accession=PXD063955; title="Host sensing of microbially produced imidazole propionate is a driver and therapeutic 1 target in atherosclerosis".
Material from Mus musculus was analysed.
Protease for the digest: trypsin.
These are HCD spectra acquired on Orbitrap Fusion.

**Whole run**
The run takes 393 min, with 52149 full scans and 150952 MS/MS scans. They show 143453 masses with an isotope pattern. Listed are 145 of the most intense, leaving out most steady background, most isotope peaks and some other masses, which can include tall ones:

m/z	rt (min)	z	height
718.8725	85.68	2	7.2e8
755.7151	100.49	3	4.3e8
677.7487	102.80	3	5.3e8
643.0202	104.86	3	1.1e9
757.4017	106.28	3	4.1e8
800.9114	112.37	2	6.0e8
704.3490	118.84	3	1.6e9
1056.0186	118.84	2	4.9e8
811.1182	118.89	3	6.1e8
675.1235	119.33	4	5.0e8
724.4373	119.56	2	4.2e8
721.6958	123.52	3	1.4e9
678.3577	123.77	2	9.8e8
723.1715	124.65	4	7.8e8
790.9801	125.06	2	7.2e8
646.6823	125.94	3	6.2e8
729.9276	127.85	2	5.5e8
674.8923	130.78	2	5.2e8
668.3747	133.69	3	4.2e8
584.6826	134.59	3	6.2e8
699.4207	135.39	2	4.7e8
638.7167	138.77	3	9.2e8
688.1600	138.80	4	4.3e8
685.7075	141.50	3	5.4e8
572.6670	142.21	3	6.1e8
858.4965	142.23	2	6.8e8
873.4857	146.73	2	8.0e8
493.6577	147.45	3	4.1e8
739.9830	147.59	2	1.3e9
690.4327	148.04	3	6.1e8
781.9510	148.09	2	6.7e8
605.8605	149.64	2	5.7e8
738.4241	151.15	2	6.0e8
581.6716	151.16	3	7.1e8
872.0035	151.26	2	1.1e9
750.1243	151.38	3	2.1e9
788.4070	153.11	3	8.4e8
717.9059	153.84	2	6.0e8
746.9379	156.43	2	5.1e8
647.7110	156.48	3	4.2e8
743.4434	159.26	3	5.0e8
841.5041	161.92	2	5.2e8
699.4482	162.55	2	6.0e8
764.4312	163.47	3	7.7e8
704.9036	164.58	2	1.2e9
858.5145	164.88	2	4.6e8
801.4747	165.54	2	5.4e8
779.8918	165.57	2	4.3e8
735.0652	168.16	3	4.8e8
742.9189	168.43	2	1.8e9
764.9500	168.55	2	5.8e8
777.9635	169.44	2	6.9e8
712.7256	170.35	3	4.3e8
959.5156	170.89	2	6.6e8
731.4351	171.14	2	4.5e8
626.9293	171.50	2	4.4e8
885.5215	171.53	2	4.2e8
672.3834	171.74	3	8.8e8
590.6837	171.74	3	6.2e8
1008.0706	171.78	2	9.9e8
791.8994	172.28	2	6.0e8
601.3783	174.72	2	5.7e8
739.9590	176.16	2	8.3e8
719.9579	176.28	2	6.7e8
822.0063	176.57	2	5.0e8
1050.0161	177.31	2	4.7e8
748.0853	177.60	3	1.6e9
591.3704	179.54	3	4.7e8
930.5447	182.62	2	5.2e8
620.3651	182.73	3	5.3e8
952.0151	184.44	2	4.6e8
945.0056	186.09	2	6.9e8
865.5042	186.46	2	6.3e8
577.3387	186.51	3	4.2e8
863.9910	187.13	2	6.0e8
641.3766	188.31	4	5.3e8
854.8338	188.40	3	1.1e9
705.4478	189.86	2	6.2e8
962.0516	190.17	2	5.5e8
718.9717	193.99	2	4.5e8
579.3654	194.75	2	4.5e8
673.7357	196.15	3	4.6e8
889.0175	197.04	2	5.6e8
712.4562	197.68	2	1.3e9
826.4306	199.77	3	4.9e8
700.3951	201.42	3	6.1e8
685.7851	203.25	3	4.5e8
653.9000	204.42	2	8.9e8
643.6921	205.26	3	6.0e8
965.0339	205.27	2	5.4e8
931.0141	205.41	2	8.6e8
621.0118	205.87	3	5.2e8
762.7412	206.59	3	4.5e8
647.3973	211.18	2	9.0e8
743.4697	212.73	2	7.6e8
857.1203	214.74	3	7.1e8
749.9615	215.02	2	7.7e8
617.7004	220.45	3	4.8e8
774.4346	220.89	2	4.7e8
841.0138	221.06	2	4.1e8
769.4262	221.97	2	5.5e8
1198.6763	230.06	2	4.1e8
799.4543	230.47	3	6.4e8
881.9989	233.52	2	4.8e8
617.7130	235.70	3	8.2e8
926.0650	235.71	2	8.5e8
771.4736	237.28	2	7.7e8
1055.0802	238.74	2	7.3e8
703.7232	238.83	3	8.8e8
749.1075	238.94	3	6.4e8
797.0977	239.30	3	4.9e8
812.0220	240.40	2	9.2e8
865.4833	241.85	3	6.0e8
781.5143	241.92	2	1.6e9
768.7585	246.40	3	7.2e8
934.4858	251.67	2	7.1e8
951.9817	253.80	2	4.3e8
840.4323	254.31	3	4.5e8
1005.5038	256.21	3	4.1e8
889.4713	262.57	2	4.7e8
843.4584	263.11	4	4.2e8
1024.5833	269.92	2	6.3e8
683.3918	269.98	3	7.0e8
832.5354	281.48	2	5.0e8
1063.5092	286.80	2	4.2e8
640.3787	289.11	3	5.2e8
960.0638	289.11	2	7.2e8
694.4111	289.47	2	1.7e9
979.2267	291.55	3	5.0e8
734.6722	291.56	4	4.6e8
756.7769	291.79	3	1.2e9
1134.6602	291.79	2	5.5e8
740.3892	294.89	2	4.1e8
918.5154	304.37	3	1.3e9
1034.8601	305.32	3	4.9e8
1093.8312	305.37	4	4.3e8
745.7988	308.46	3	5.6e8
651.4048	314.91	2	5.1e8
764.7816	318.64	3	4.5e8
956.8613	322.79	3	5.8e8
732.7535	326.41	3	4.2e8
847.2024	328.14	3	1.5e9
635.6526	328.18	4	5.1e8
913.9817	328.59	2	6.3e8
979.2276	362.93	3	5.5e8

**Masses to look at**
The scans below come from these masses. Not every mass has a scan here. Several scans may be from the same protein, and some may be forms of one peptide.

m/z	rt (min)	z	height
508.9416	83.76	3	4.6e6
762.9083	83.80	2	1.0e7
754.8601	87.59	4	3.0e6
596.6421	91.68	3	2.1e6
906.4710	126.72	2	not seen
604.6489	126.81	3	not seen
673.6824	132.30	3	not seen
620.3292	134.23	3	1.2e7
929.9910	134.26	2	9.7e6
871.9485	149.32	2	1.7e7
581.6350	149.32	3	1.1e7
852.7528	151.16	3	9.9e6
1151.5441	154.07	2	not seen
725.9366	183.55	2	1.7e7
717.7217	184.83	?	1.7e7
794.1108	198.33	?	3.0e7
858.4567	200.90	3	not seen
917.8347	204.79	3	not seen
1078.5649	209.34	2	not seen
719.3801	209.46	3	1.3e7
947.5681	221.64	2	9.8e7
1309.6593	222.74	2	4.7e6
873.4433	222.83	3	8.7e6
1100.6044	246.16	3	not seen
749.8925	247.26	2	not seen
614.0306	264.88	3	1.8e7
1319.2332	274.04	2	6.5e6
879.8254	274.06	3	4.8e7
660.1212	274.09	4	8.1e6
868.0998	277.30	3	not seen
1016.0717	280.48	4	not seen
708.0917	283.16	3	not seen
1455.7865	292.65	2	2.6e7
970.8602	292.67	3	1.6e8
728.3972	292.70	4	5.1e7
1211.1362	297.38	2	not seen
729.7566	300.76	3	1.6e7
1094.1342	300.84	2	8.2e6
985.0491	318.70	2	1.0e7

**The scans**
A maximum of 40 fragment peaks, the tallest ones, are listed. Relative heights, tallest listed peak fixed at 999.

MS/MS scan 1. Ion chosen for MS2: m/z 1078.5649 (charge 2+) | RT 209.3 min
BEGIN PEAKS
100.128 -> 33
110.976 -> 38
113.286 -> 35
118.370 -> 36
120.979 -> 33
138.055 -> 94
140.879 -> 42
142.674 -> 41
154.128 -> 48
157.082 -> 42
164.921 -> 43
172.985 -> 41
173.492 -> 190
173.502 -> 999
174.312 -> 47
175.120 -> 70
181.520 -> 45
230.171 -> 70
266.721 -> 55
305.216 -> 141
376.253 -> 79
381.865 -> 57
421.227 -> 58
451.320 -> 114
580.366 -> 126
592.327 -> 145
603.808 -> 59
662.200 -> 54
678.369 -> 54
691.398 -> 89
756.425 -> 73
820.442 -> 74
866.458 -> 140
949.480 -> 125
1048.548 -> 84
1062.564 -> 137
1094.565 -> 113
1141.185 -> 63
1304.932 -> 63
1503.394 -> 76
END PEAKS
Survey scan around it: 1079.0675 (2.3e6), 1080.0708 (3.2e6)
Fragment assignments:
y(1)	451.320
y(2)	580.366
y(5)	866.458
y(7)	1094.565
b(1)	376.253
b(3)	592.327
b(4)	691.398
b(5)	820.442
b(6)	949.480
b(7)	1062.564
y(3)-NH3	678.369
intact tag	305.216
Leading candidate: (tmtpro)-ASEVEEILDGNDEK(tmtpro)
Estimated confidence: secure, 99%
Protein: SWI/SNF-related matrix-associated actin-dependent regulator of chromatin subfamily B member 1 (Smarcb1, Q9Z0H3)

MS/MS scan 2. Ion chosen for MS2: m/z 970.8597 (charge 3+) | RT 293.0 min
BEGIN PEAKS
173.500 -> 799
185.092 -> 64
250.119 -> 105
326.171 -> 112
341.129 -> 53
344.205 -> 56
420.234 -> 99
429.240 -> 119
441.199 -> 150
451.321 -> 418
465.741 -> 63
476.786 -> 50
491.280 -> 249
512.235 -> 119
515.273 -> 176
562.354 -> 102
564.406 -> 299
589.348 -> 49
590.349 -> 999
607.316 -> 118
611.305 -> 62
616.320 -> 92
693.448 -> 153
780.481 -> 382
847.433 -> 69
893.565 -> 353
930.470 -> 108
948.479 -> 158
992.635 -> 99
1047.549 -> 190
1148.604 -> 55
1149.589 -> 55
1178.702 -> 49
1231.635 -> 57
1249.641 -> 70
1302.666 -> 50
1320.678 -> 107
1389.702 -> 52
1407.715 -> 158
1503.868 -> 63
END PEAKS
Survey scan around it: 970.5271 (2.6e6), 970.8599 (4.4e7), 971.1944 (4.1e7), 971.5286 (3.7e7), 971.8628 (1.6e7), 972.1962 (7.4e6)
Fragment assignments:
y(1)	451.321
y(2)	564.406
y(3)	693.448
y(4)	780.481
y(5)	893.565
y(6)	992.635
y(8)	1178.702
y(11)	1503.868
b(2)	491.280
b(3)	590.349
b(5)	847.433
b(6)	948.479
b(7)	1047.549
b(8)	1148.604
b(9)	1249.641
b(10)	1320.678
b(11)	1407.715
b(6)-H2O	930.470
b(9)-H2O	1231.635
b(10)-H2O	1302.666
b(11)-H2O	1389.702
a(3)	562.354
internal SP	185.092
internal EVP	326.171
internal PLDD	441.199
internal PLDDA	512.235
internal PLDDAV	611.305
Leading candidate: (tmtpro)-GEVPC(cam)TVTTASPLDDAVLSELK(tmtpro)
Estimated confidence: secure, 99%
Protein: ATP synthase peripheral stalk subunit OSCP, mitochondrial (Atp5po, Q9DB20)

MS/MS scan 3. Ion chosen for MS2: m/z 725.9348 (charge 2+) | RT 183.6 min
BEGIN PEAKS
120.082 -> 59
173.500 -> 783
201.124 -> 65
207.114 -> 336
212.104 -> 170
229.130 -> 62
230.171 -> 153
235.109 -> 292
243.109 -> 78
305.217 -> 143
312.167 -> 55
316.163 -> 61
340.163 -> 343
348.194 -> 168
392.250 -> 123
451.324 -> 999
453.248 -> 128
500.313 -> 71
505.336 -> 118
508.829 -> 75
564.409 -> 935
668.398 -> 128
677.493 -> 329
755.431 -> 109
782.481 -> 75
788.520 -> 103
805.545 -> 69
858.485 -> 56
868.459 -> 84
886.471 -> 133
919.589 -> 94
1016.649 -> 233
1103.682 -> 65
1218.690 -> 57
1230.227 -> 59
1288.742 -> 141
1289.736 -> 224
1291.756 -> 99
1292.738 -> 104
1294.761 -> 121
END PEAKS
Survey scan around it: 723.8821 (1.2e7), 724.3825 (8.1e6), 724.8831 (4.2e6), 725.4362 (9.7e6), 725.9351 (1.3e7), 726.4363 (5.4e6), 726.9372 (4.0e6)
Fragment assignments:
y(1)	451.324
y(2)	564.409
y(3)	677.493
y(4)	805.545
y(5)	919.589
y(6)	1016.649
y(6)^2	508.829
y(7)	1103.682
b(2)	235.109
b(3)	348.194
y(4)-NH3	788.520
y(6)-NH3^2	500.313
a(2)	207.114
internal LS	201.124
internal PN	212.104
internal NQ	243.109
internal PNQ	340.163
internal PNQI	453.248
imm. F	120.082
intact tag	305.217
Leading candidate: SFLSPNQILK(tmtpro)
Estimated confidence: secure, 99%
Protein: ATP synthase peripheral stalk subunit OSCP, mitochondrial (Atp5po, Q9DB20)

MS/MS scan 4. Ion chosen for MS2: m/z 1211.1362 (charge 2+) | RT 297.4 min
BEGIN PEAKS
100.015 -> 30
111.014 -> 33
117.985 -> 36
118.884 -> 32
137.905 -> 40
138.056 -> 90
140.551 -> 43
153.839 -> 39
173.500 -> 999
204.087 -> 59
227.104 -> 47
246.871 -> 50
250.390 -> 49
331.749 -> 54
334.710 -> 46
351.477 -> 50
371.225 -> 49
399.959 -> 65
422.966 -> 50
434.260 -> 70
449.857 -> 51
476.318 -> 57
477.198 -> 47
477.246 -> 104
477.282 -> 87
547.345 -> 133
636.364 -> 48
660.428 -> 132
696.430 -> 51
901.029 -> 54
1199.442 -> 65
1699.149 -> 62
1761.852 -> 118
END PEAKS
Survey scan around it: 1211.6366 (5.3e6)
Fragment assignments:
y(15)	1761.852
b(1)	434.260
b(2)	547.345
b(3)	660.428
Leading candidate: (tmtpro)-ELIPQYLAELQSPEEMAR
Estimated confidence: uncertain, 60%
Also possible: anything else (uncertain, 40%)
Protein: Tubulin-specific chaperone D (Tbcd, Q8BYA0), if the peptide is right

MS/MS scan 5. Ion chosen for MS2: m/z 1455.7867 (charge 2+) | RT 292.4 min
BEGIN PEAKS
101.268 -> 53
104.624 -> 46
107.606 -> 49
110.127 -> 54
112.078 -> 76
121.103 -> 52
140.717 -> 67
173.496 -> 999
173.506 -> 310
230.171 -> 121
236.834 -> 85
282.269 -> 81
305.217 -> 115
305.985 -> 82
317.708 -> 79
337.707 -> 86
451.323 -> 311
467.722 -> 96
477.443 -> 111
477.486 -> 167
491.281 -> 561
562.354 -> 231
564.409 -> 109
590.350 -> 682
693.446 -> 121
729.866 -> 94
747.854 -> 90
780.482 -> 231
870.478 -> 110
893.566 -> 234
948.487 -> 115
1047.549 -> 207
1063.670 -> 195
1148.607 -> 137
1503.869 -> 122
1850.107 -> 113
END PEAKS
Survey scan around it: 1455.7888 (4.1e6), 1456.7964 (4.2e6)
The same neutral mass as scan 2, in a different charge state. The peaks in common include that scan's b(7), b(8), y(1), y(2), y(3), y(4), y(5) and y(11).
Fragment assignments:
y(1)	451.323
y(2)	564.409
y(3)	693.446
y(4)	780.482
y(5)	893.566
y(7)	1063.670
y(11)	1503.869
b(2)	491.281
b(3)	590.350
b(6)	948.487
b(7)	1047.549
b(8)	1148.607
a(3)	562.354
intact tag	305.217
Leading candidate: (tmtpro)-GEVPC(cam)TVTTASPLDDAVLSELK(tmtpro)
Estimated confidence: secure, 99%
Protein: ATP synthase peripheral stalk subunit OSCP, mitochondrial (Atp5po, Q9DB20)

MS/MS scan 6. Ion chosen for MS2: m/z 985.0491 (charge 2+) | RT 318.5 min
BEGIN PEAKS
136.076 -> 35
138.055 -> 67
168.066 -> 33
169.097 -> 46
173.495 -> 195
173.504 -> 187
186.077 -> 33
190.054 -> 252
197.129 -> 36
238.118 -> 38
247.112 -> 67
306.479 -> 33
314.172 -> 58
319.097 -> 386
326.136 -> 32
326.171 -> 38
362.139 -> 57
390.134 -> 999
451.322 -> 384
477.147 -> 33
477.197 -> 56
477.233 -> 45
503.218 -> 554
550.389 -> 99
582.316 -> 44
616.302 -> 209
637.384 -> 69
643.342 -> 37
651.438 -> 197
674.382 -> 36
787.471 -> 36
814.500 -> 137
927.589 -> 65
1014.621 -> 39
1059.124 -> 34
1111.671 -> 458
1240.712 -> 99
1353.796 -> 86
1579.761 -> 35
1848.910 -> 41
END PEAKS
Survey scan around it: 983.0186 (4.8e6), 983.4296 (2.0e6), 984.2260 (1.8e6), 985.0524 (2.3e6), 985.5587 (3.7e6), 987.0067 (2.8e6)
Fragment assignments:
y(1)	451.322
y(2)	550.389
y(3)	651.438
y(4)	814.500
y(5)	927.589
y(6)	1014.621
y(7)	1111.671
y(8)	1240.712
y(9)	1353.796
b(1)	190.054
b(2)	319.097
b(3)	390.134
b(4)	503.218
b(5)	616.302
b(3)-CH4SO	326.136
a(3)	362.139
internal EAL	314.172
imm. Y	136.076
Leading candidate: (ac)-M(ox)EALILEPSLYTVK(tmtpro)
Estimated confidence: secure, 99%
Protein: Coatomer subunit zeta-1 (Copz1, P61924)

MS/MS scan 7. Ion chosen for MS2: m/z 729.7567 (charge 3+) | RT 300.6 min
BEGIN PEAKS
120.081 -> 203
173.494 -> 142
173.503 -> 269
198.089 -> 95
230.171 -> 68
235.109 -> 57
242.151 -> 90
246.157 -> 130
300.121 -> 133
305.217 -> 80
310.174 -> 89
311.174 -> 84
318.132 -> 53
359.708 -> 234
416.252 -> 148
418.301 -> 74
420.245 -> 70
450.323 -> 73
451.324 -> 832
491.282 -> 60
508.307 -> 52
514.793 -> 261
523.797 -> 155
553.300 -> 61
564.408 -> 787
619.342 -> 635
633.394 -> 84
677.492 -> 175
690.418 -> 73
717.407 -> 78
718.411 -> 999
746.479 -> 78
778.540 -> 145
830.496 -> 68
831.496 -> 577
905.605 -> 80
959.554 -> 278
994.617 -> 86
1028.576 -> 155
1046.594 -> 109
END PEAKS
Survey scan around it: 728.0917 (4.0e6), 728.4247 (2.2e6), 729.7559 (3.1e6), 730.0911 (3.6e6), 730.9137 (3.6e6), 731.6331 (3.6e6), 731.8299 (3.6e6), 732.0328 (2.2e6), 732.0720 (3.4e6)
Fragment assignments:
y(1)	451.324
y(2)	564.408
y(3)	677.492
y(4)	778.540
y(6)	994.617
b(1)	420.245
b(2)	491.282
b(3)	619.342
b(4)	718.411
b(5)	831.496
b(6)	959.554
b(7)	1046.594
b(7)-H2O	1028.576
a(4)	690.418
internal SF	235.109
internal LQ	242.151
internal SET-H2O	300.121
internal SET	318.132
imm. F	120.081
intact tag	305.217
Leading candidate: (tmtpro)-DAQVLQSFSETLLK(tmtpro)
Estimated confidence: secure, 99%
Protein: Tubulin-specific chaperone D (Tbcd, Q8BYA0)

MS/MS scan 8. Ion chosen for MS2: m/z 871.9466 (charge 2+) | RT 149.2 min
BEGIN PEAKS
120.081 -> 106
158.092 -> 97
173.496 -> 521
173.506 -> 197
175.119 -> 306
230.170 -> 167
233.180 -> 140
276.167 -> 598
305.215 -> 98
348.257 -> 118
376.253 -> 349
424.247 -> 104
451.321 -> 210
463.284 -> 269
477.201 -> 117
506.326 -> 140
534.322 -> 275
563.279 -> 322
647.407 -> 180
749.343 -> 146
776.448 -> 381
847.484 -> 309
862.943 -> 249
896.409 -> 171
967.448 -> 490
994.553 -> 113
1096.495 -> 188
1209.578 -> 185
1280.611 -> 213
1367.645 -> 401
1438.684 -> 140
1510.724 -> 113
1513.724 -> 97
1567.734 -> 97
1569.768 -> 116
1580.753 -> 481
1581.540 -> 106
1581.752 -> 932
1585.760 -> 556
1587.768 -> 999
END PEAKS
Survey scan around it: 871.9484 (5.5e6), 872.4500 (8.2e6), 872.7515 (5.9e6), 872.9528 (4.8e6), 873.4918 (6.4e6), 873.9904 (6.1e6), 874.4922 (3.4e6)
Fragment assignments:
y(1)	175.119
y(2)	276.167
y(5)	563.279
y(7)	749.343
y(8)	896.409
y(9)	967.448
y(10)	1096.495
y(11)	1209.578
y(12)	1280.611
y(13)	1367.645
b(1)	376.253
b(2)	463.284
b(3)	534.322
b(4)	647.407
b(5)	776.448
b(6)	847.484
b(7)	994.553
y(1)-NH3	158.092
a(1)	348.257
a(3)	506.326
prec-H2O^2	862.943
imm. F	120.081
intact tag	305.215
Leading candidate: (tmtpro)-ASALEAFGESAETR
Estimated confidence: secure, 99%
Protein: Tubulin-specific chaperone D (Tbcd, Q8BYA0)

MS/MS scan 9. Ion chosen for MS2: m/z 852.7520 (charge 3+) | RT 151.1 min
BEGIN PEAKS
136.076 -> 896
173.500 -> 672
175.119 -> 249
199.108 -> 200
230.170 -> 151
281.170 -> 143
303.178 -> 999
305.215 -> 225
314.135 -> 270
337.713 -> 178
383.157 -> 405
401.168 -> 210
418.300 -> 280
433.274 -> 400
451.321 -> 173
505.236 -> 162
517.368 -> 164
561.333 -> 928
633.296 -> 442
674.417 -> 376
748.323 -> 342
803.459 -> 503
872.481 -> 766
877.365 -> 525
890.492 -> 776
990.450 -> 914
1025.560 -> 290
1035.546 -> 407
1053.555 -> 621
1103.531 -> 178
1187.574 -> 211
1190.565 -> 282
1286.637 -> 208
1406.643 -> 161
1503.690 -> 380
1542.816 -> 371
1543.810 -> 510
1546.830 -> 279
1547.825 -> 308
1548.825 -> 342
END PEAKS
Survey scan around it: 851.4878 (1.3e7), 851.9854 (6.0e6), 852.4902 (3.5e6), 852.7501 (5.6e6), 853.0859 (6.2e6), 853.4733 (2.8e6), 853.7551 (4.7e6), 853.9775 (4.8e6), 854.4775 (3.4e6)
Fragment assignments:
y(1)	175.119
y(2)	303.178
y(4)	505.236
y(5)	633.296
y(6)	748.323
y(7)	877.365
y(8)	990.450
y(9)	1103.531
y(10)	1190.565
y(12)	1406.643
y(13)	1503.690
b(1)	433.274
b(2)	561.333
b(3)	674.417
b(4)	803.459
b(5)	890.492
b(6)	1053.555
b(5)-H2O	872.481
b(6)-H2O	1035.546
a(6)	1025.560
internal PT	199.108
internal PTD	314.135
internal PTDS	401.168
imm. Y	136.076
intact tag	305.215
Leading candidate: (tmtpro)-QQIESYPTDSILEDQSDQR
Estimated confidence: secure, 99%
Protein: SWI/SNF-related matrix-associated actin-dependent regulator of chromatin subfamily B member 1 (Smarcb1, Q9Z0H3)

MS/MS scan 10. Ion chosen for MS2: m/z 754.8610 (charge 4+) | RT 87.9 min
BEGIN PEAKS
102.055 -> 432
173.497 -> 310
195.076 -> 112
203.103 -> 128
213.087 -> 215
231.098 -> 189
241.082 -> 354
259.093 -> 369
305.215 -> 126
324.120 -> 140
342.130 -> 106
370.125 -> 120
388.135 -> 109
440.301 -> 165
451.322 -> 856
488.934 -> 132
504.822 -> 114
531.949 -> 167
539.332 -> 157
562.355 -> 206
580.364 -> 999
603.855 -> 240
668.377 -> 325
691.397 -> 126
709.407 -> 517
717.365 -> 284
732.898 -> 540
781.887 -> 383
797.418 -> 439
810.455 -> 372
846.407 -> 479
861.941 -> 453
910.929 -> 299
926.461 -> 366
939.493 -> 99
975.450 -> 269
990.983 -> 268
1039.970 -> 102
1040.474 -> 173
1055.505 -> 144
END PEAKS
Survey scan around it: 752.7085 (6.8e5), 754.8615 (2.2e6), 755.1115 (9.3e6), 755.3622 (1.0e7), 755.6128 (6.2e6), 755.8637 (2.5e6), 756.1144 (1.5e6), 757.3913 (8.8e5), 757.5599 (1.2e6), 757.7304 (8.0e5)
Fragment assignments:
y(9)^2	781.887
y(10)^2	846.407
b(2)	259.093
b(2)-H2O	241.082
a(1)	102.055
a(2)	231.098
intact tag	305.215
Leading candidate: (ac)-SEGGSK(tmtpro)DSSGSEC(cam)PVC(cam)YEK(tmtpro)FR
Estimated confidence: uncertain, 60%
Also possible: anything else (uncertain, 40%)
Protein: RING finger protein 222 (Rnf222, Q8CEF8), if the peptide is right

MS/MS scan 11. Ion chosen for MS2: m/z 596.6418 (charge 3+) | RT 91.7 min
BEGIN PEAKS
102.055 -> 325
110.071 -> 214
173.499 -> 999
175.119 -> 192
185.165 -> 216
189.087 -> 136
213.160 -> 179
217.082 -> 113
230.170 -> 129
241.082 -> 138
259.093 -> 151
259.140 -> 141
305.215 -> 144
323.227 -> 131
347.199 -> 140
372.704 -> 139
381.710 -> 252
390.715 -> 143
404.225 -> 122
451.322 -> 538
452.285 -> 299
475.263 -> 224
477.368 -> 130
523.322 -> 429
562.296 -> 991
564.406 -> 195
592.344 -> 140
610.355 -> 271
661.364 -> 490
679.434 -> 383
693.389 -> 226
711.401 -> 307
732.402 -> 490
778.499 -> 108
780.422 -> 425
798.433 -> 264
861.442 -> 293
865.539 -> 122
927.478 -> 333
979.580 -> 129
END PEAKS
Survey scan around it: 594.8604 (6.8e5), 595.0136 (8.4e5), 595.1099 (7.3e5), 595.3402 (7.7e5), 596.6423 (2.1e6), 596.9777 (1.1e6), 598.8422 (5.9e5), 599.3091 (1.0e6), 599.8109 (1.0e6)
Fragment assignments:
y(1)	175.119
y(3)	404.225
y(4)	475.263
y(5)	562.296
y(6)	661.364
y(7)	732.402
y(8)	861.442
b(1)	452.285
b(2)	523.322
b(3)	610.355
b(4)	711.401
b(5)	798.433
b(6)	927.478
y(2)-NH3	259.140
b(3)-H2O	592.344
b(4)-H2O	693.389
b(5)-H2O	780.422
internal ST	189.087
internal SE	217.082
internal EE-H2O	241.082
internal EE	259.093
imm. E	102.055
intact tag	305.215
Leading candidate: (tmtpro)-FASTSEEAVSAQTR
Estimated confidence: secure, 99%
Protein: CAP-Gly domain-containing linker protein 1 (Clip1, Q922J3)

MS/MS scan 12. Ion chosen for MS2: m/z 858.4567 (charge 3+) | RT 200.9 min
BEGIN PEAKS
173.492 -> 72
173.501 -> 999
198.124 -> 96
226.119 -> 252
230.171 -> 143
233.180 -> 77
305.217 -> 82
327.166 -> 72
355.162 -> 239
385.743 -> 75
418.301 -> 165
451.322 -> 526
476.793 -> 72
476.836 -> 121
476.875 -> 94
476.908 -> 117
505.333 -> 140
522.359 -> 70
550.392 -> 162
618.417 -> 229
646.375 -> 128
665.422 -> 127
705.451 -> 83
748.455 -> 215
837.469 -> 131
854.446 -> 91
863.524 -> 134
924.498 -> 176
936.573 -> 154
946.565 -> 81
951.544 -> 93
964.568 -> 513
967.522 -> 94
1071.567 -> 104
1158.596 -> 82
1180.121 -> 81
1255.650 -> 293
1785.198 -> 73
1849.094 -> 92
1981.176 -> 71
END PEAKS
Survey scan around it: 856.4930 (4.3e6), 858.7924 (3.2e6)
Fragment assignments:
y(1)	451.322
y(2)	550.392
y(3)	665.422
y(5)	837.469
y(6)	924.498
y(7)	1071.567
y(8)	1158.596
y(9)	1255.650
b(1)	418.301
b(2)	505.333
b(3)	618.417
b(4)	705.451
b(6)	863.524
b(7)	964.568
b(7)-H2O	946.565
a(7)	936.573
internal PQ-CO	198.124
internal PQ	226.119
internal TPQ	327.166
internal PQE	355.162
intact tag	305.217
Leading candidate: (tmtpro)-LSLSTGTPQEPSFSGDDVK(tmtpro)
Estimated confidence: secure, 99%
Protein: Lysine-specific demethylase 4B (Kdm4b, Q91VY5)

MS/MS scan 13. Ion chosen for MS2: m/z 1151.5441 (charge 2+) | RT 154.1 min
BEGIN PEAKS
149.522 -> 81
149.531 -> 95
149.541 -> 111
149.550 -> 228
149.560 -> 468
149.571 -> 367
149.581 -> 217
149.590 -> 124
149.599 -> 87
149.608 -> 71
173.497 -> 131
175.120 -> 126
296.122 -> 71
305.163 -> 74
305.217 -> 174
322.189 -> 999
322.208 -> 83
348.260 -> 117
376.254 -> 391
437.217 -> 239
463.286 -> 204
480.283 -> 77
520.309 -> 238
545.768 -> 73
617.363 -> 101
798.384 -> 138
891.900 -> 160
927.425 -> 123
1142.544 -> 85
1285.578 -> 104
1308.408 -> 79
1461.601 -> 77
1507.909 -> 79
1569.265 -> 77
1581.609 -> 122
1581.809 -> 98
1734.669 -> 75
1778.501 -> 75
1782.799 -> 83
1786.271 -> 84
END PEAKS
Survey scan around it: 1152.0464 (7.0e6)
Fragment assignments:
y(1)	175.120
y(2)	322.189
y(3)	437.217
y(6)	798.384
y(7)	927.425
y(10)	1285.578
y(15)	1782.799
y(15)^2	891.900
b(1)	376.254
b(2)	463.286
b(3)	520.309
b(4)	617.363
y(2)-NH3	305.163
a(1)	348.260
prec-H2O^2	1142.544
intact tag	305.217
Leading candidate: (tmtpro)-ASGPPSSETQEEFVDDFR
Estimated confidence: secure, 99%
Protein: CAP-Gly domain-containing linker protein 1 (Clip1, Q922J3)

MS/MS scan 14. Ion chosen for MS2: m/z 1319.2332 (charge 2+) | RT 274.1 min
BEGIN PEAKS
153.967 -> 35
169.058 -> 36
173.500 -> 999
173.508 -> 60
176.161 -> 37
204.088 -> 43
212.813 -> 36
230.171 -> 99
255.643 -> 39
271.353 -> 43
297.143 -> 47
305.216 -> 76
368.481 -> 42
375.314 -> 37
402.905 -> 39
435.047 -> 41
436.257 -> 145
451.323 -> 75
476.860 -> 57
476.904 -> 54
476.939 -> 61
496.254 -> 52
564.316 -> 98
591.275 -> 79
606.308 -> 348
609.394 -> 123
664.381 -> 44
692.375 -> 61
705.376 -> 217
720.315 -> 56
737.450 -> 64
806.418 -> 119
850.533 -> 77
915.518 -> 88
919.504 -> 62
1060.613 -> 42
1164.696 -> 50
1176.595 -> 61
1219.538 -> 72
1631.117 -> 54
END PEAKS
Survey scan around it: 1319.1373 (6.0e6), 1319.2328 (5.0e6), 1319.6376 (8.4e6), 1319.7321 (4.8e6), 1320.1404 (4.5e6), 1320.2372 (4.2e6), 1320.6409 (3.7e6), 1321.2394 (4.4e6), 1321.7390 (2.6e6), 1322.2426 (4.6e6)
Fragment assignments:
y(1)	451.323
y(3)	609.394
y(4)	737.450
y(5)	850.533
y(8)	1164.696
b(3)	606.308
b(4)	705.376
b(6)	915.518
intact tag	305.216
Leading candidate: (tmtpro)-GEDVPLTEQTVSQVLQSAK(tmtpro)
Estimated confidence: probable, 90%
Protein: Coatomer subunit zeta-1 (Copz1, P61924)
Probably co-isolated: (tmtpro)-MQQNIQELEEQLEEEESAR [z=2] - b(2) 564.316, y(5) 591.275, b(3) 692.375, y(6) 720.315, b(4) 806.418, b(5) 919.504

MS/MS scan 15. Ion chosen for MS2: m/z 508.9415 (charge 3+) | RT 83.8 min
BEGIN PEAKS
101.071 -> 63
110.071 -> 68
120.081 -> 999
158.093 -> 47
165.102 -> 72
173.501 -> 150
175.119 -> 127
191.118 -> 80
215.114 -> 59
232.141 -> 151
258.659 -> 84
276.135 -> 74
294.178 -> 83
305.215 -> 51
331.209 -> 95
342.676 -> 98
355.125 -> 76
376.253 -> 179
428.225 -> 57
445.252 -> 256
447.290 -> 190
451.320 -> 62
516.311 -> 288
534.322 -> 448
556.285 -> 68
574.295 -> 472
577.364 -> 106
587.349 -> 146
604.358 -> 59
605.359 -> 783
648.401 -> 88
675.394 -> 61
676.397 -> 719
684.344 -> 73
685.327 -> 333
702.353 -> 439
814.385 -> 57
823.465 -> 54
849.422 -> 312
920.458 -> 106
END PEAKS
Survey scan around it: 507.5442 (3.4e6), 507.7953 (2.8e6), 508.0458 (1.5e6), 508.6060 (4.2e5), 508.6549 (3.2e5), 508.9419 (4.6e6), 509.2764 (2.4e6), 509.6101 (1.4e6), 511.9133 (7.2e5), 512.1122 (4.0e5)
Fragment assignments:
y(1)	175.119
y(2)	232.141
y(3)	331.209
y(4)	445.252
y(5)	574.295
y(6)	702.353
y(7)	849.422
y(8)	920.458
b(1)	376.253
b(2)	447.290
b(3)	534.322
b(4)	605.359
b(5)	676.397
b(6)	823.465
y(1)-NH3	158.093
y(2)-NH3	215.114
y(4)-NH3	428.225
y(5)-H2O	556.285
y(6)-H2O	684.344
y(6)-NH3	685.327
y(6)-H2O^2	342.676
b(3)-H2O	516.311
b(4)-H2O	587.349
a(4)	577.364
a(5)	648.401
internal FQ	276.135
imm. Q	101.071
imm. F	120.081
intact tag	305.215
Leading candidate: (tmtpro)-AASAAFQENVGR
Estimated confidence: secure, 99%
Protein: Tubulin-specific chaperone D (Tbcd, Q8BYA0)

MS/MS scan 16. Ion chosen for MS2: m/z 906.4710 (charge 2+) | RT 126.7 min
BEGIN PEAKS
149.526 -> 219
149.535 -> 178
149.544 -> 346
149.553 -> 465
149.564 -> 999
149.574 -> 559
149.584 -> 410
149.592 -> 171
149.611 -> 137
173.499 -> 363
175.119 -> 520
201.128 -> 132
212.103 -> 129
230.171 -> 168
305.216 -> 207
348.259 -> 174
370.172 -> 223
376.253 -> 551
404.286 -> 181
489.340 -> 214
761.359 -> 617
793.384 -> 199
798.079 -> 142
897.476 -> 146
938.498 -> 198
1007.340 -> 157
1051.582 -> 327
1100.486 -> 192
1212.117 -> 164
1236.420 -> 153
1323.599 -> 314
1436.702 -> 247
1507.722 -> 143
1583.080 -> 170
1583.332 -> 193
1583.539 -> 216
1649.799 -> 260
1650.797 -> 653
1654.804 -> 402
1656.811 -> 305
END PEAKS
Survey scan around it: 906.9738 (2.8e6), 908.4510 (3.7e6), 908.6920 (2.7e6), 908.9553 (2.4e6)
Fragment assignments:
y(1)	175.119
y(6)	761.359
y(11)	1323.599
y(12)	1436.702
b(1)	376.253
b(2)	489.340
b(6)	938.498
b(7)	1051.582
y(3)-NH3	370.172
a(1)	348.259
prec-H2O^2	897.476
intact tag	305.216
Leading candidate: (tmtpro)-AISTTC(cam)IPNYPDR
Estimated confidence: probable, 90%
Protein: Phosducin-like protein 3 (Pdcl3, Q8BVF2)

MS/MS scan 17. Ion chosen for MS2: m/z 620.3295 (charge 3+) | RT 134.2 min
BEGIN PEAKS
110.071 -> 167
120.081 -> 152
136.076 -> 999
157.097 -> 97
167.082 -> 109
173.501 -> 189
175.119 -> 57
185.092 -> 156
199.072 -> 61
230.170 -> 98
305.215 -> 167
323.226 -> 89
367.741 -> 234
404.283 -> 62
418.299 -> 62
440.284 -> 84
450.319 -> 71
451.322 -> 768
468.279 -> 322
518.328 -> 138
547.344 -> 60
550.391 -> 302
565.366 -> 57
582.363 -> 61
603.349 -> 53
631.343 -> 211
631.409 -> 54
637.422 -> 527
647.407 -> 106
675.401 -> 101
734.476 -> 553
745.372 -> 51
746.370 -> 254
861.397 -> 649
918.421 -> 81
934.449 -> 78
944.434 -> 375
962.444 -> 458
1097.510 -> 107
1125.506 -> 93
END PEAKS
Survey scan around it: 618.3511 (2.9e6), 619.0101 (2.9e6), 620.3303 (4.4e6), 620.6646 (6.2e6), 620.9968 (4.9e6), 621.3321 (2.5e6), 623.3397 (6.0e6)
Fragment assignments:
y(1)	451.322
y(2)	550.391
y(3)	637.422
y(4)	734.476
y(4)^2	367.741
b(1)	468.279
b(2)	631.343
b(3)	746.370
b(4)	861.397
b(5)	962.444
b(6)	1125.506
b(5)-H2O	944.434
a(1)	440.284
a(2)	603.349
a(5)	934.449
a(6)	1097.510
internal PS-CO	157.097
internal PS-H2O	167.082
internal PS	185.092
imm. Y	136.076
intact tag	305.215
Leading candidate: (tmtpro)-YYDDTYPSVK(tmtpro)
Estimated confidence: secure, 99%
Protein: Coatomer subunit zeta-1 (Copz1, P61924)

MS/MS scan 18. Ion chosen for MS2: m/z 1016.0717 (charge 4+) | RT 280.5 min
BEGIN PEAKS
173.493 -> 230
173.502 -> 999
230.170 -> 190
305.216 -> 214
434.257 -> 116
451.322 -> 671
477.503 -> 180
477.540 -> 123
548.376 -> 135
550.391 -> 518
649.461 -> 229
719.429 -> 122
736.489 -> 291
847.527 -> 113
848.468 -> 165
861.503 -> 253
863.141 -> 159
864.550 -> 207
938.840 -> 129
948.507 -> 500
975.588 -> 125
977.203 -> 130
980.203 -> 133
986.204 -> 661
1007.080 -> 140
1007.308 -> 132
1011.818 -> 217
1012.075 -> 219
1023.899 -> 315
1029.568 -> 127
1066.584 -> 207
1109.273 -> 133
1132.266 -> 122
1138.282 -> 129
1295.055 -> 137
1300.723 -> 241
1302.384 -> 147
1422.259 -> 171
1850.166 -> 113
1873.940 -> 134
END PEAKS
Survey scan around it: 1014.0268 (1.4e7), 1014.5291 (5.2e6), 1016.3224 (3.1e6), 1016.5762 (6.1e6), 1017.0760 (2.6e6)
Fragment assignments:
y(1)	451.322
y(2)	550.391
y(3)	649.461
y(4)	736.489
y(5)	864.550
b(1)	434.257
b(7)^2	719.429
b(9)^2	848.468
b(11)^2	948.507
b(16)^2	1422.259
b(17)^3	986.204
b(18)^3	1023.899
b(19)^3	1066.584
b(20)^3	1109.273
b(21)^3	1138.282
y(5)-NH3	847.527
y(6)-NH3	975.588
prec-NH3^4	1011.818
intact tag	305.216
prec-NH3^4 13C	1012.075
Leading candidate: (tmtpro)-ESLK(tmtpro)ELEEEEAEK(tmtpro)EEQLLQQSVVK(tmtpro)
Estimated confidence: secure, 99%
Protein: Phosducin-like protein 3 (Pdcl3, Q8BVF2)

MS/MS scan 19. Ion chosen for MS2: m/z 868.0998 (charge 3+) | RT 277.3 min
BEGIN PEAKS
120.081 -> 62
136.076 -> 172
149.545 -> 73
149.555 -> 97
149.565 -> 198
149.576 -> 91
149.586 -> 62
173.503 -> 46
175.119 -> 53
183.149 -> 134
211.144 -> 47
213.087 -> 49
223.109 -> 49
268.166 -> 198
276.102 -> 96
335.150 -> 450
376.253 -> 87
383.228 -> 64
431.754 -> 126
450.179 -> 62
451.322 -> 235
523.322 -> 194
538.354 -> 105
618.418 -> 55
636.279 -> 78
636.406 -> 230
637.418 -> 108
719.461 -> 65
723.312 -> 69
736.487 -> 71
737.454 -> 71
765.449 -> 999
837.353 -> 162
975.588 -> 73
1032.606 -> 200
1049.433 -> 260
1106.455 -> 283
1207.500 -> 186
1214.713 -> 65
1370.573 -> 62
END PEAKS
Fragment assignments:
y(1)	175.119
y(2)	335.150
y(3)	450.179
y(5)	636.279
y(6)	723.312
y(7)	837.353
y(9)	1049.433
y(10)	1106.455
y(11)	1207.500
y(12)	1370.573
b(1)	376.253
b(2)	523.322
b(3)	636.406
b(4)	765.449
b(6)	975.588
b(7)	1032.606
b(9)-H2O	1214.713
a(4)	737.454
internal PL-CO	183.149
internal PL	211.144
internal PD	213.087
internal PLG	268.166
imm. F	120.081
imm. Y	136.076
Leading candidate: (tmtpro)-AFLEPLGLSYTGPDNSSVDC(cam)R
Estimated confidence: secure, 99%
Protein: Leukocyte receptor cluster (LRC) member 8 (Leng8, D3YWS8)

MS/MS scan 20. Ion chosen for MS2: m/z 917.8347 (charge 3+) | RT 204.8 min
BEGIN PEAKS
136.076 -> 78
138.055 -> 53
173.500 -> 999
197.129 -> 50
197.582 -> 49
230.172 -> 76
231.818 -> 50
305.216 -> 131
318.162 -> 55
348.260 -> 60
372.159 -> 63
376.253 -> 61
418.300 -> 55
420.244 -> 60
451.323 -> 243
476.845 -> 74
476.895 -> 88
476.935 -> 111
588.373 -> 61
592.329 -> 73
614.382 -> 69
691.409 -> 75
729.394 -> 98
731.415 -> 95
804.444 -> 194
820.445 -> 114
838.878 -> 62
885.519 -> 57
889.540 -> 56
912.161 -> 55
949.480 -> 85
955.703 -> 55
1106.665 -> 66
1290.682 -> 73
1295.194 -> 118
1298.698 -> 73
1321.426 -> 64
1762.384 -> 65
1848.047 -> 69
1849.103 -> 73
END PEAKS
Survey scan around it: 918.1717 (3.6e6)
Against scan 1, the neutral mass is about 595.37 Da heavier. The peaks in common include that scan's b(1), b(3), b(4), b(5), b(6) and y(1).
Fragment assignments:
y(1)	451.323
y(2)	614.382
y(4)^2	588.373
y(7)^2	731.415
b(1)	376.253
b(3)	592.329
b(4)	691.409
b(5)	820.445
b(6)	949.480
b(9)	1290.682
a(1)	348.260
prec-NH3^3	912.161
imm. Y	136.076
intact tag	305.216
Leading candidate: (tmtpro)-ASEVEEILDGNDEK(tmtpro)YK(tmtpro)
Estimated confidence: secure, 99%
Protein: SWI/SNF-related matrix-associated actin-dependent regulator of chromatin subfamily B member 1 (Smarcb1, Q9Z0H3)

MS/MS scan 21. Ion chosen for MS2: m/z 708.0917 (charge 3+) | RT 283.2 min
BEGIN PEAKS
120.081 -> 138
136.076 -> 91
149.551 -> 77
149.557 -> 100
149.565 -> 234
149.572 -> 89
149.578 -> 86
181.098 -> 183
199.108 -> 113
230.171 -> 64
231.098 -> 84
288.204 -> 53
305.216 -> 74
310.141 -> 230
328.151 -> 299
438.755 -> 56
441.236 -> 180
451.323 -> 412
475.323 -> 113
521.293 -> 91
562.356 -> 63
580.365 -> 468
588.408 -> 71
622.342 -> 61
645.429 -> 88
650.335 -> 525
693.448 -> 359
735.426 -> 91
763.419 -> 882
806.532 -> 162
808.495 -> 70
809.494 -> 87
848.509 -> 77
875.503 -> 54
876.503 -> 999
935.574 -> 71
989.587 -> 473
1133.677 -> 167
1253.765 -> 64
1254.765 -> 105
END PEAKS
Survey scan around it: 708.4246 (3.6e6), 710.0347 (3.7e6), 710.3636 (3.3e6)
Fragment assignments:
y(1)	451.323
y(2)	580.365
y(3)	693.448
y(4)	806.532
y(5)	935.574
y(7)	1133.677
b(2)	521.293
b(3)	650.335
b(4)	763.419
b(5)	876.503
b(6)	989.587
y(2)-H2O	562.356
a(3)	622.342
a(4)	735.426
a(5)	848.509
internal PT-H2O	181.098
internal PT	199.108
internal TE	231.098
internal PTE-H2O	310.141
internal PTE	328.151
internal IPTE	441.236
intact tag	305.216
Leading candidate: (tmtpro)-SEEILIPTEIIEK(tmtpro)
Estimated confidence: secure, 99%
Protein: C3H1-type domain-containing protein (Zc3h7a, Q3UBH9)

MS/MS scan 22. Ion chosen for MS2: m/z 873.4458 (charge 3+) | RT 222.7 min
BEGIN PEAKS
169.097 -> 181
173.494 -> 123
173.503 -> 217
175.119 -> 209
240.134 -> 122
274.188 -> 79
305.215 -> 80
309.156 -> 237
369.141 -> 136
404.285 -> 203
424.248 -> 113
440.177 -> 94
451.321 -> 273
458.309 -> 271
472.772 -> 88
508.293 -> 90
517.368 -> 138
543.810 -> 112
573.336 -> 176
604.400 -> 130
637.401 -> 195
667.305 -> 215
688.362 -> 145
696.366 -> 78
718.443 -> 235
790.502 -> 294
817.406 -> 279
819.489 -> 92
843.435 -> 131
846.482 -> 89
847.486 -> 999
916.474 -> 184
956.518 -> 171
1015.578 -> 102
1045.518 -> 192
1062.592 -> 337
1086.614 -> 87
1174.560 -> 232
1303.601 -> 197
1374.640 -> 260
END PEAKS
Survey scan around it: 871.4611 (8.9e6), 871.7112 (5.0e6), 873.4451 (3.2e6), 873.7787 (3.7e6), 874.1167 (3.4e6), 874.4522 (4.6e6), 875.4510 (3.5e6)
Fragment assignments:
y(1)	175.119
y(2)	274.188
y(4)	458.309
y(5)	573.336
y(6)	688.362
y(7)	817.406
y(8)	916.474
y(9)	1045.518
y(10)	1174.560
y(11)	1303.601
y(12)	1374.640
b(1)	404.285
b(2)	517.368
b(3)	604.400
b(4)	718.443
b(5)	847.486
b(7)	1015.578
b(8)	1086.614
a(5)	819.489
internal PA	169.097
internal PAA	240.134
intact tag	305.215
Leading candidate: (tmtpro)-VLSNEPAASAAEEEVEDDALVR
Estimated confidence: secure, 99%
Protein: Tubulin-specific chaperone D (Tbcd, Q8BYA0)

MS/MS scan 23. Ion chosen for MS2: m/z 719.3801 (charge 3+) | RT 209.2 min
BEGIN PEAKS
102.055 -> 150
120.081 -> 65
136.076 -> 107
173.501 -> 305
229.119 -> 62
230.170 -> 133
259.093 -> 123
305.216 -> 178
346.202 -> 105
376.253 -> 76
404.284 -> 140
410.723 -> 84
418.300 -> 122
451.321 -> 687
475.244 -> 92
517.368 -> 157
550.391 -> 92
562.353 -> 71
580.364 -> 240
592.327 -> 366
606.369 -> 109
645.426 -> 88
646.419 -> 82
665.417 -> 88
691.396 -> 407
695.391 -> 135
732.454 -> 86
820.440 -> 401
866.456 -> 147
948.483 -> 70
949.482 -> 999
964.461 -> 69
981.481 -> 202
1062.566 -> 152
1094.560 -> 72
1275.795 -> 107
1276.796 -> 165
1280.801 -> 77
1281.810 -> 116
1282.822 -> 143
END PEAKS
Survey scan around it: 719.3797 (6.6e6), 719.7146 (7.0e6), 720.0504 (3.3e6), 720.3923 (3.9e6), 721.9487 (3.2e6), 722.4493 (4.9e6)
The same neutral mass as scan 1, at another charge and at about the same time. Recurring here: that scan's b(4), b(5), b(6), b(7), y(1), y(2), y(5) and y(7).
Fragment assignments:
y(1)	451.321
y(2)	580.364
y(3)	695.391
y(5)	866.456
y(6)	981.481
y(7)	1094.560
b(1)	376.253
b(3)	592.327
b(4)	691.396
b(5)	820.440
b(6)	949.482
b(7)	1062.566
y(2)-H2O	562.353
y(6)-NH3	964.461
internal EV	229.119
internal EE	259.093
imm. E	102.055
intact tag	305.216
Leading candidate: (tmtpro)-ASEVEEILDGNDEK(tmtpro)
Estimated confidence: secure, 99%
Protein: SWI/SNF-related matrix-associated actin-dependent regulator of chromatin subfamily B member 1 (Smarcb1, Q9Z0H3)

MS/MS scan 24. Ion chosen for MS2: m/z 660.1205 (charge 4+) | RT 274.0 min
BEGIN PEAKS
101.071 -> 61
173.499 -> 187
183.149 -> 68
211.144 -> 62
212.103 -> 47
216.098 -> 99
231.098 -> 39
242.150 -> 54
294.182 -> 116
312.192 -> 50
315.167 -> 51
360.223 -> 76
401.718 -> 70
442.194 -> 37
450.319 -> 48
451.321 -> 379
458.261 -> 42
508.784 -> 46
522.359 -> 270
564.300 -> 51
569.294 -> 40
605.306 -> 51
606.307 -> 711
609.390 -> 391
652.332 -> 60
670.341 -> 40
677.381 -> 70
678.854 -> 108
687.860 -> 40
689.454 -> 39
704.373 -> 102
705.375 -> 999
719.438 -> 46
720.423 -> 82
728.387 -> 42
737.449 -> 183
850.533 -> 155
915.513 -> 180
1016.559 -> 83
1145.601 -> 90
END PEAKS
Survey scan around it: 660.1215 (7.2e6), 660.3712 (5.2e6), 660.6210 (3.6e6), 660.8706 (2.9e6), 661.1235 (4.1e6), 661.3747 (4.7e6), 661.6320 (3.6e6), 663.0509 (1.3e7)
The same neutral mass as scan 14, in a different charge state and at about the same time. Recurring here: that scan's b(3), b(4), b(6), y(1), y(3), y(4) and y(5).
Fragment assignments:
y(1)	451.321
y(2)	522.359
y(3)	609.390
y(4)	737.449
y(5)	850.533
b(3)	606.307
b(4)	705.375
b(6)	915.513
b(7)	1016.559
b(8)	1145.601
y(4)-H2O	719.438
y(4)-NH3	720.423
y(4)-H2O^2	360.223
a(4)	677.381
internal PL-CO	183.149
internal PL	211.144
internal SQ	216.098
internal TE	231.098
internal LQ	242.150
internal PLT-H2O	294.182
internal PLT	312.192
internal VSQ	315.167
internal PLTEQ	569.294
internal PLTEQT	670.341
imm. Q	101.071
Leading candidate: (tmtpro)-GEDVPLTEQTVSQVLQSAK(tmtpro)
Estimated confidence: secure, 99%
Protein: Coatomer subunit zeta-1 (Copz1, P61924)

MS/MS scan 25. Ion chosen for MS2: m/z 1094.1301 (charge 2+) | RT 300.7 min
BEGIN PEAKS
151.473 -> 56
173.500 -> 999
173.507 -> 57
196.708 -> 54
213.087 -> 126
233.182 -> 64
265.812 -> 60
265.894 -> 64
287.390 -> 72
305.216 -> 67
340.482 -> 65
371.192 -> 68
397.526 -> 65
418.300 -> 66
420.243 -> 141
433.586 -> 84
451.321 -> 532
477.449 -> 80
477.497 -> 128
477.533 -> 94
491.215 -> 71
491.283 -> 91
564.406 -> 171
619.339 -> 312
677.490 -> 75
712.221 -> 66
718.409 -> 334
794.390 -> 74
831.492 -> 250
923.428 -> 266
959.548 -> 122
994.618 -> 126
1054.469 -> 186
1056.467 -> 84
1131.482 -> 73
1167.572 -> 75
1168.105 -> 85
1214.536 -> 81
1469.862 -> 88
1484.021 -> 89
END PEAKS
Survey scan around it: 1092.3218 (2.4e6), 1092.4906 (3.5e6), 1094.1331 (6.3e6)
The same neutral mass as scan 7, in a different charge state and at about the same time. The peaks in common include that scan's b(3), b(4), b(5), b(6), y(1), y(2), y(3) and y(6).
Fragment assignments:
y(1)	451.321
y(2)	564.406
y(3)	677.490
y(6)	994.618
y(10)	1469.862
b(1)	420.243
b(2)	491.283
b(3)	619.339
b(4)	718.409
b(5)	831.492
b(6)	959.548
intact tag	305.216
Leading candidate: (tmtpro)-DAQVLQSFSETLLK(tmtpro)
Estimated confidence: secure, 99%
Protein: Tubulin-specific chaperone D (Tbcd, Q8BYA0)

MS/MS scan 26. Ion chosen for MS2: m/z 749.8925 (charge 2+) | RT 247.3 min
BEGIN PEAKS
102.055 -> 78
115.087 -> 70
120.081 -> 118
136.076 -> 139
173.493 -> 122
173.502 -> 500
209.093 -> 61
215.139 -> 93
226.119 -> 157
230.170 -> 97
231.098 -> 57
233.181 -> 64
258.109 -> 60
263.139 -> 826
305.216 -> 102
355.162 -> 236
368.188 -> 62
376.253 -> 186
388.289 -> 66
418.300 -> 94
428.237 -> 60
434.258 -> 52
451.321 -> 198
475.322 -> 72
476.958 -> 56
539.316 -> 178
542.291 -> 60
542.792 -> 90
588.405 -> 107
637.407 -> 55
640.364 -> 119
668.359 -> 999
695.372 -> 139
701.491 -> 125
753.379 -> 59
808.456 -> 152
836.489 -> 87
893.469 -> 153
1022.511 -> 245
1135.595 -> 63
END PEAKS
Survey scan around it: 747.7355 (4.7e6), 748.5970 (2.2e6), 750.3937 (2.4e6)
Fragment assignments:
y(2)	263.139
b(1)	376.253
b(2)	539.316
b(3)	668.359
b(5)	893.469
b(6)	1022.511
b(7)	1135.595
a(3)	640.364
internal LT	215.139
internal PQ	226.119
internal QE	258.109
internal EPQ	355.162
imm. E	102.055
imm. F	120.081
imm. Y	136.076
intact tag	305.216
Leading candidate: (tmtpro)-AYEPQELTPF
Estimated confidence: secure, 99%
Protein: Tubulin-specific chaperone D (Tbcd, Q8BYA0)

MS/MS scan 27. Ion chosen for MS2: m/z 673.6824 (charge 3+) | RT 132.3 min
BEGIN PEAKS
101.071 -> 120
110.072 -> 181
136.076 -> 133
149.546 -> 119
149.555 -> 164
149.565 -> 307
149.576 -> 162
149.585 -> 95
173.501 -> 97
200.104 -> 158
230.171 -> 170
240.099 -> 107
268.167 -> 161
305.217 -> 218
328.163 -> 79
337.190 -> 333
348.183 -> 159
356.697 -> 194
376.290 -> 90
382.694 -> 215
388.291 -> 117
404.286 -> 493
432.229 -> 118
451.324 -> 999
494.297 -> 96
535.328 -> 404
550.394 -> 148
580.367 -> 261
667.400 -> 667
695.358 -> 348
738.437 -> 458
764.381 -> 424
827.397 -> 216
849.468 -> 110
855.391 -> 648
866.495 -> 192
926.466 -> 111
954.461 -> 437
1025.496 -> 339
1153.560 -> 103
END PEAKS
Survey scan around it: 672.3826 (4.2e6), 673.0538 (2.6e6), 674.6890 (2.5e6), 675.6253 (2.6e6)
Fragment assignments:
y(1)	451.324
y(2)	580.367
y(3)	667.400
y(4)	738.437
y(5)	866.495
b(1)	404.286
b(2)	535.328
b(3)	695.358
b(4)	855.391
b(5)	954.461
b(6)	1025.496
b(7)	1153.560
y(5)-NH3	849.468
a(1)	376.290
a(4)	827.397
a(5)	926.466
internal AQ	200.104
internal AQQ	328.163
imm. Q	101.071
intact tag	305.217
Leading candidate: (tmtpro)-VMC(cam)C(cam)VAQQASEK(tmtpro)
Estimated confidence: secure, 99%
Protein: Tubulin-specific chaperone D (Tbcd, Q8BYA0)

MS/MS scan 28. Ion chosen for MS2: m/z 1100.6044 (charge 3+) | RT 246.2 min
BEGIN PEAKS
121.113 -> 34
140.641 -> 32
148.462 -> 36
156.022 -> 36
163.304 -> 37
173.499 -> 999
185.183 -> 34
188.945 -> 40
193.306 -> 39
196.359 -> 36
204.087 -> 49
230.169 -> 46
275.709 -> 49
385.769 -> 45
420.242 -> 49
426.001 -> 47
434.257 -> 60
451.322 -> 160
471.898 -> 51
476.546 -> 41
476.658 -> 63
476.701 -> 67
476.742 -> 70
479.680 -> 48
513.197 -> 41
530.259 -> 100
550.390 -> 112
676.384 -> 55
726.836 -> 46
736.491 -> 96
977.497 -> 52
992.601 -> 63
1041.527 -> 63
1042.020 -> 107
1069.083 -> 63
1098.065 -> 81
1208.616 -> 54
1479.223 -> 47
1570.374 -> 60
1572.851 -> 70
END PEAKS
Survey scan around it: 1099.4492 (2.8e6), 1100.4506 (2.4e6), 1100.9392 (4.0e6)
Relative to scan 18, the neutral mass is about 761.47 Da lighter. Recurring here: scan 18's b(1), y(1), y(2) and y(4). Shifted by that mass, divided by the ion's charge: that scan's b(16)^2 to 1041.527 (b(12)^2 here).
Fragment assignments:
y(1)	451.322
y(2)	550.390
y(4)	736.491
y(6)	992.601
b(1)	434.257
b(3)	676.384
b(11)^2	977.497
b(12)^2	1041.527
b(13)^2	1098.065
b(12)^2 13C	1042.020
Leading candidate: (tmtpro)-ELEEEEAEK(tmtpro)EEQLLQQSVVK(tmtpro)
Estimated confidence: probable, 90%
Protein: Phosducin-like protein 3 (Pdcl3, Q8BVF2)

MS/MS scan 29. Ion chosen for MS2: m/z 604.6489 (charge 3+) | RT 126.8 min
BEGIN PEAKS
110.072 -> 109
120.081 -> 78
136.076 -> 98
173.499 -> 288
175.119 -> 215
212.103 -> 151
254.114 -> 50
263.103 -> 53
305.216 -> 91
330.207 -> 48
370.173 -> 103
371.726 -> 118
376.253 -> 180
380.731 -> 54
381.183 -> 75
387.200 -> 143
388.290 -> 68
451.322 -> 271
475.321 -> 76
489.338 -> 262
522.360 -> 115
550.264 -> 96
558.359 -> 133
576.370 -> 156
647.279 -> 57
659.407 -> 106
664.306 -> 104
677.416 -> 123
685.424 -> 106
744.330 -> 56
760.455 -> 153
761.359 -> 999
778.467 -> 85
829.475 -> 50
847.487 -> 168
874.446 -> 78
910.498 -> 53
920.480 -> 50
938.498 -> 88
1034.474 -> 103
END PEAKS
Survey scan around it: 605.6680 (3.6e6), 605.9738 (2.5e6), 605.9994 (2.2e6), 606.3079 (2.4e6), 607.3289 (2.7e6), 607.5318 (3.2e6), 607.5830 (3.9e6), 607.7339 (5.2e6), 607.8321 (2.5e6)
Same neutral mass as scan 16, in a different charge state and at about the same time. Recurring here: that scan's b(1), b(2), b(6), y(1) and y(6).
Fragment assignments:
y(1)	175.119
y(3)	387.200
y(4)	550.264
y(5)	664.306
y(6)	761.359
y(6)^2	381.183
y(7)	874.446
y(8)	1034.474
b(1)	376.253
b(2)	489.338
b(3)	576.370
b(4)	677.416
b(5)	778.467
b(6)	938.498
y(3)-NH3	370.173
y(5)-NH3	647.279
y(6)-NH3	744.330
b(3)-H2O	558.359
b(4)-H2O	659.407
b(5)-H2O	760.455
b(6)-H2O	920.480
a(6)	910.498
internal PN	212.103
imm. Y	136.076
intact tag	305.216
Leading candidate: (tmtpro)-AISTTC(cam)IPNYPDR
Estimated confidence: secure, 99%
Protein: Phosducin-like protein 3 (Pdcl3, Q8BVF2)

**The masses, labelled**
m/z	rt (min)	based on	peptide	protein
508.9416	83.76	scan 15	(tmtpro)-AASAAFQENVGR	Tbcd
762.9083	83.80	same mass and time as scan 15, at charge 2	(tmtpro)-AASAAFQENVGR	Tbcd
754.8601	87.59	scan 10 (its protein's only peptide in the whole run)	(ac)-SEGGSK(tmtpro)DSSGSEC(cam)PVC(cam)YEK(tmtpro)FR (uncertain)	Rnf222, if the peptide is right (rests on one peptide)
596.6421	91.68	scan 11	(tmtpro)-FASTSEEAVSAQTR	Clip1
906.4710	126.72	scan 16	(tmtpro)-AISTTC(cam)IPNYPDR	Pdcl3
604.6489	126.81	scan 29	(tmtpro)-AISTTC(cam)IPNYPDR	Pdcl3
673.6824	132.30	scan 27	(tmtpro)-VMC(cam)C(cam)VAQQASEK(tmtpro)	Tbcd
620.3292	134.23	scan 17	(tmtpro)-YYDDTYPSVK(tmtpro)	Copz1
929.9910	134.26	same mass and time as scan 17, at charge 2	(tmtpro)-YYDDTYPSVK(tmtpro)	Copz1
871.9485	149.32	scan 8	(tmtpro)-ASALEAFGESAETR	Tbcd
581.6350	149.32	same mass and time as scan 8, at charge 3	(tmtpro)-ASALEAFGESAETR	Tbcd
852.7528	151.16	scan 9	(tmtpro)-QQIESYPTDSILEDQSDQR	Smarcb1
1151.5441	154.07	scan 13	(tmtpro)-ASGPPSSETQEEFVDDFR	Clip1
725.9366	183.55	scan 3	SFLSPNQILK(tmtpro)	Atp5po
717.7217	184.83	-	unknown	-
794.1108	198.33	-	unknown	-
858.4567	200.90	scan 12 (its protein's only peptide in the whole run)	(tmtpro)-LSLSTGTPQEPSFSGDDVK(tmtpro)	Kdm4b (rests on one peptide)
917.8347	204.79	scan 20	(tmtpro)-ASEVEEILDGNDEK(tmtpro)YK(tmtpro)	Smarcb1
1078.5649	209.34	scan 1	(tmtpro)-ASEVEEILDGNDEK(tmtpro)	Smarcb1
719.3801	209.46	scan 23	(tmtpro)-ASEVEEILDGNDEK(tmtpro)	Smarcb1
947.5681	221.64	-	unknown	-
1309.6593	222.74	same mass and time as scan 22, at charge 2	(tmtpro)-VLSNEPAASAAEEEVEDDALVR	Tbcd
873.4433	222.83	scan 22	(tmtpro)-VLSNEPAASAAEEEVEDDALVR	Tbcd
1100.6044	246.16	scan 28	(tmtpro)-ELEEEEAEK(tmtpro)EEQLLQQSVVK(tmtpro)	Pdcl3
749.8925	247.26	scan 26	(tmtpro)-AYEPQELTPF	Tbcd
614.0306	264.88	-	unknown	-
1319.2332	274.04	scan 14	(tmtpro)-GEDVPLTEQTVSQVLQSAK(tmtpro)	Copz1
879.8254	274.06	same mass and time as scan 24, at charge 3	(tmtpro)-GEDVPLTEQTVSQVLQSAK(tmtpro)	Copz1
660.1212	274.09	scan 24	(tmtpro)-GEDVPLTEQTVSQVLQSAK(tmtpro)	Copz1
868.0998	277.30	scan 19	(tmtpro)-AFLEPLGLSYTGPDNSSVDC(cam)R	Leng8
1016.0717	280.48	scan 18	(tmtpro)-ESLK(tmtpro)ELEEEEAEK(tmtpro)EEQLLQQSVVK(tmtpro)	Pdcl3
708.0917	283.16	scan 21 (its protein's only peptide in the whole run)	(tmtpro)-SEEILIPTEIIEK(tmtpro)	Zc3h7a (rests on one peptide)
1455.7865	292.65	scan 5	(tmtpro)-GEVPC(cam)TVTTASPLDDAVLSELK(tmtpro)	Atp5po
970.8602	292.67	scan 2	(tmtpro)-GEVPC(cam)TVTTASPLDDAVLSELK(tmtpro)	Atp5po
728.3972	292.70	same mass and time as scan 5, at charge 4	(tmtpro)-GEVPC(cam)TVTTASPLDDAVLSELK(tmtpro)	Atp5po
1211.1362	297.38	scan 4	(tmtpro)-ELIPQYLAELQSPEEMAR (uncertain)	Tbcd, if the peptide is right
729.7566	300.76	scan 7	(tmtpro)-DAQVLQSFSETLLK(tmtpro)	Tbcd
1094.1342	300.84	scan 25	(tmtpro)-DAQVLQSFSETLLK(tmtpro)	Tbcd
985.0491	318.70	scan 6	(ac)-M(ox)EALILEPSLYTVK(tmtpro)	Copz1

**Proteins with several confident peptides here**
- Scans 1, 9, 20 and 23: 3 peptides of SWI/SNF-related matrix-associated actin-dependent regulator of chromatin subfamily B member 1 (Smarcb1, Q9Z0H3). These scans cover residues 93-108 and 243-261 of its 385 residues.
- Scans 2, 3 and 5: 2 peptides of ATP synthase peripheral stalk subunit OSCP, mitochondrial (Atp5po, Q9DB20). These scans cover residues 137-158 and 163-172 of its 213 residues.
- Scans 6, 14, 17 and 24: 3 peptides of Coatomer subunit zeta-1 (Copz1, P61924). These scans cover residues 1-14, 30-39 and 150-168 of its 177 residues.
- Scans 7, 8, 15, 22, 25, 26 and 27: 6 peptides of Tubulin-specific chaperone D (Tbcd, Q8BYA0). These scans cover residues 2-37, 479-488, 511-522, 905-916 and 1018-1031 of its 1196 residues. Scan 4 may belong here too.
- Scans 11 and 13: 2 peptides of CAP-Gly domain-containing linker protein 1 (Clip1, Q922J3). These scans cover residues 42-59 and 813-826 of its 1391 residues.
- Scans 16, 18, 28 and 29: 3 peptides of Phosducin-like protein 3 (Pdcl3, Q8BVF2). These scans cover residues 24-47 and 150-162 of its 240 residues.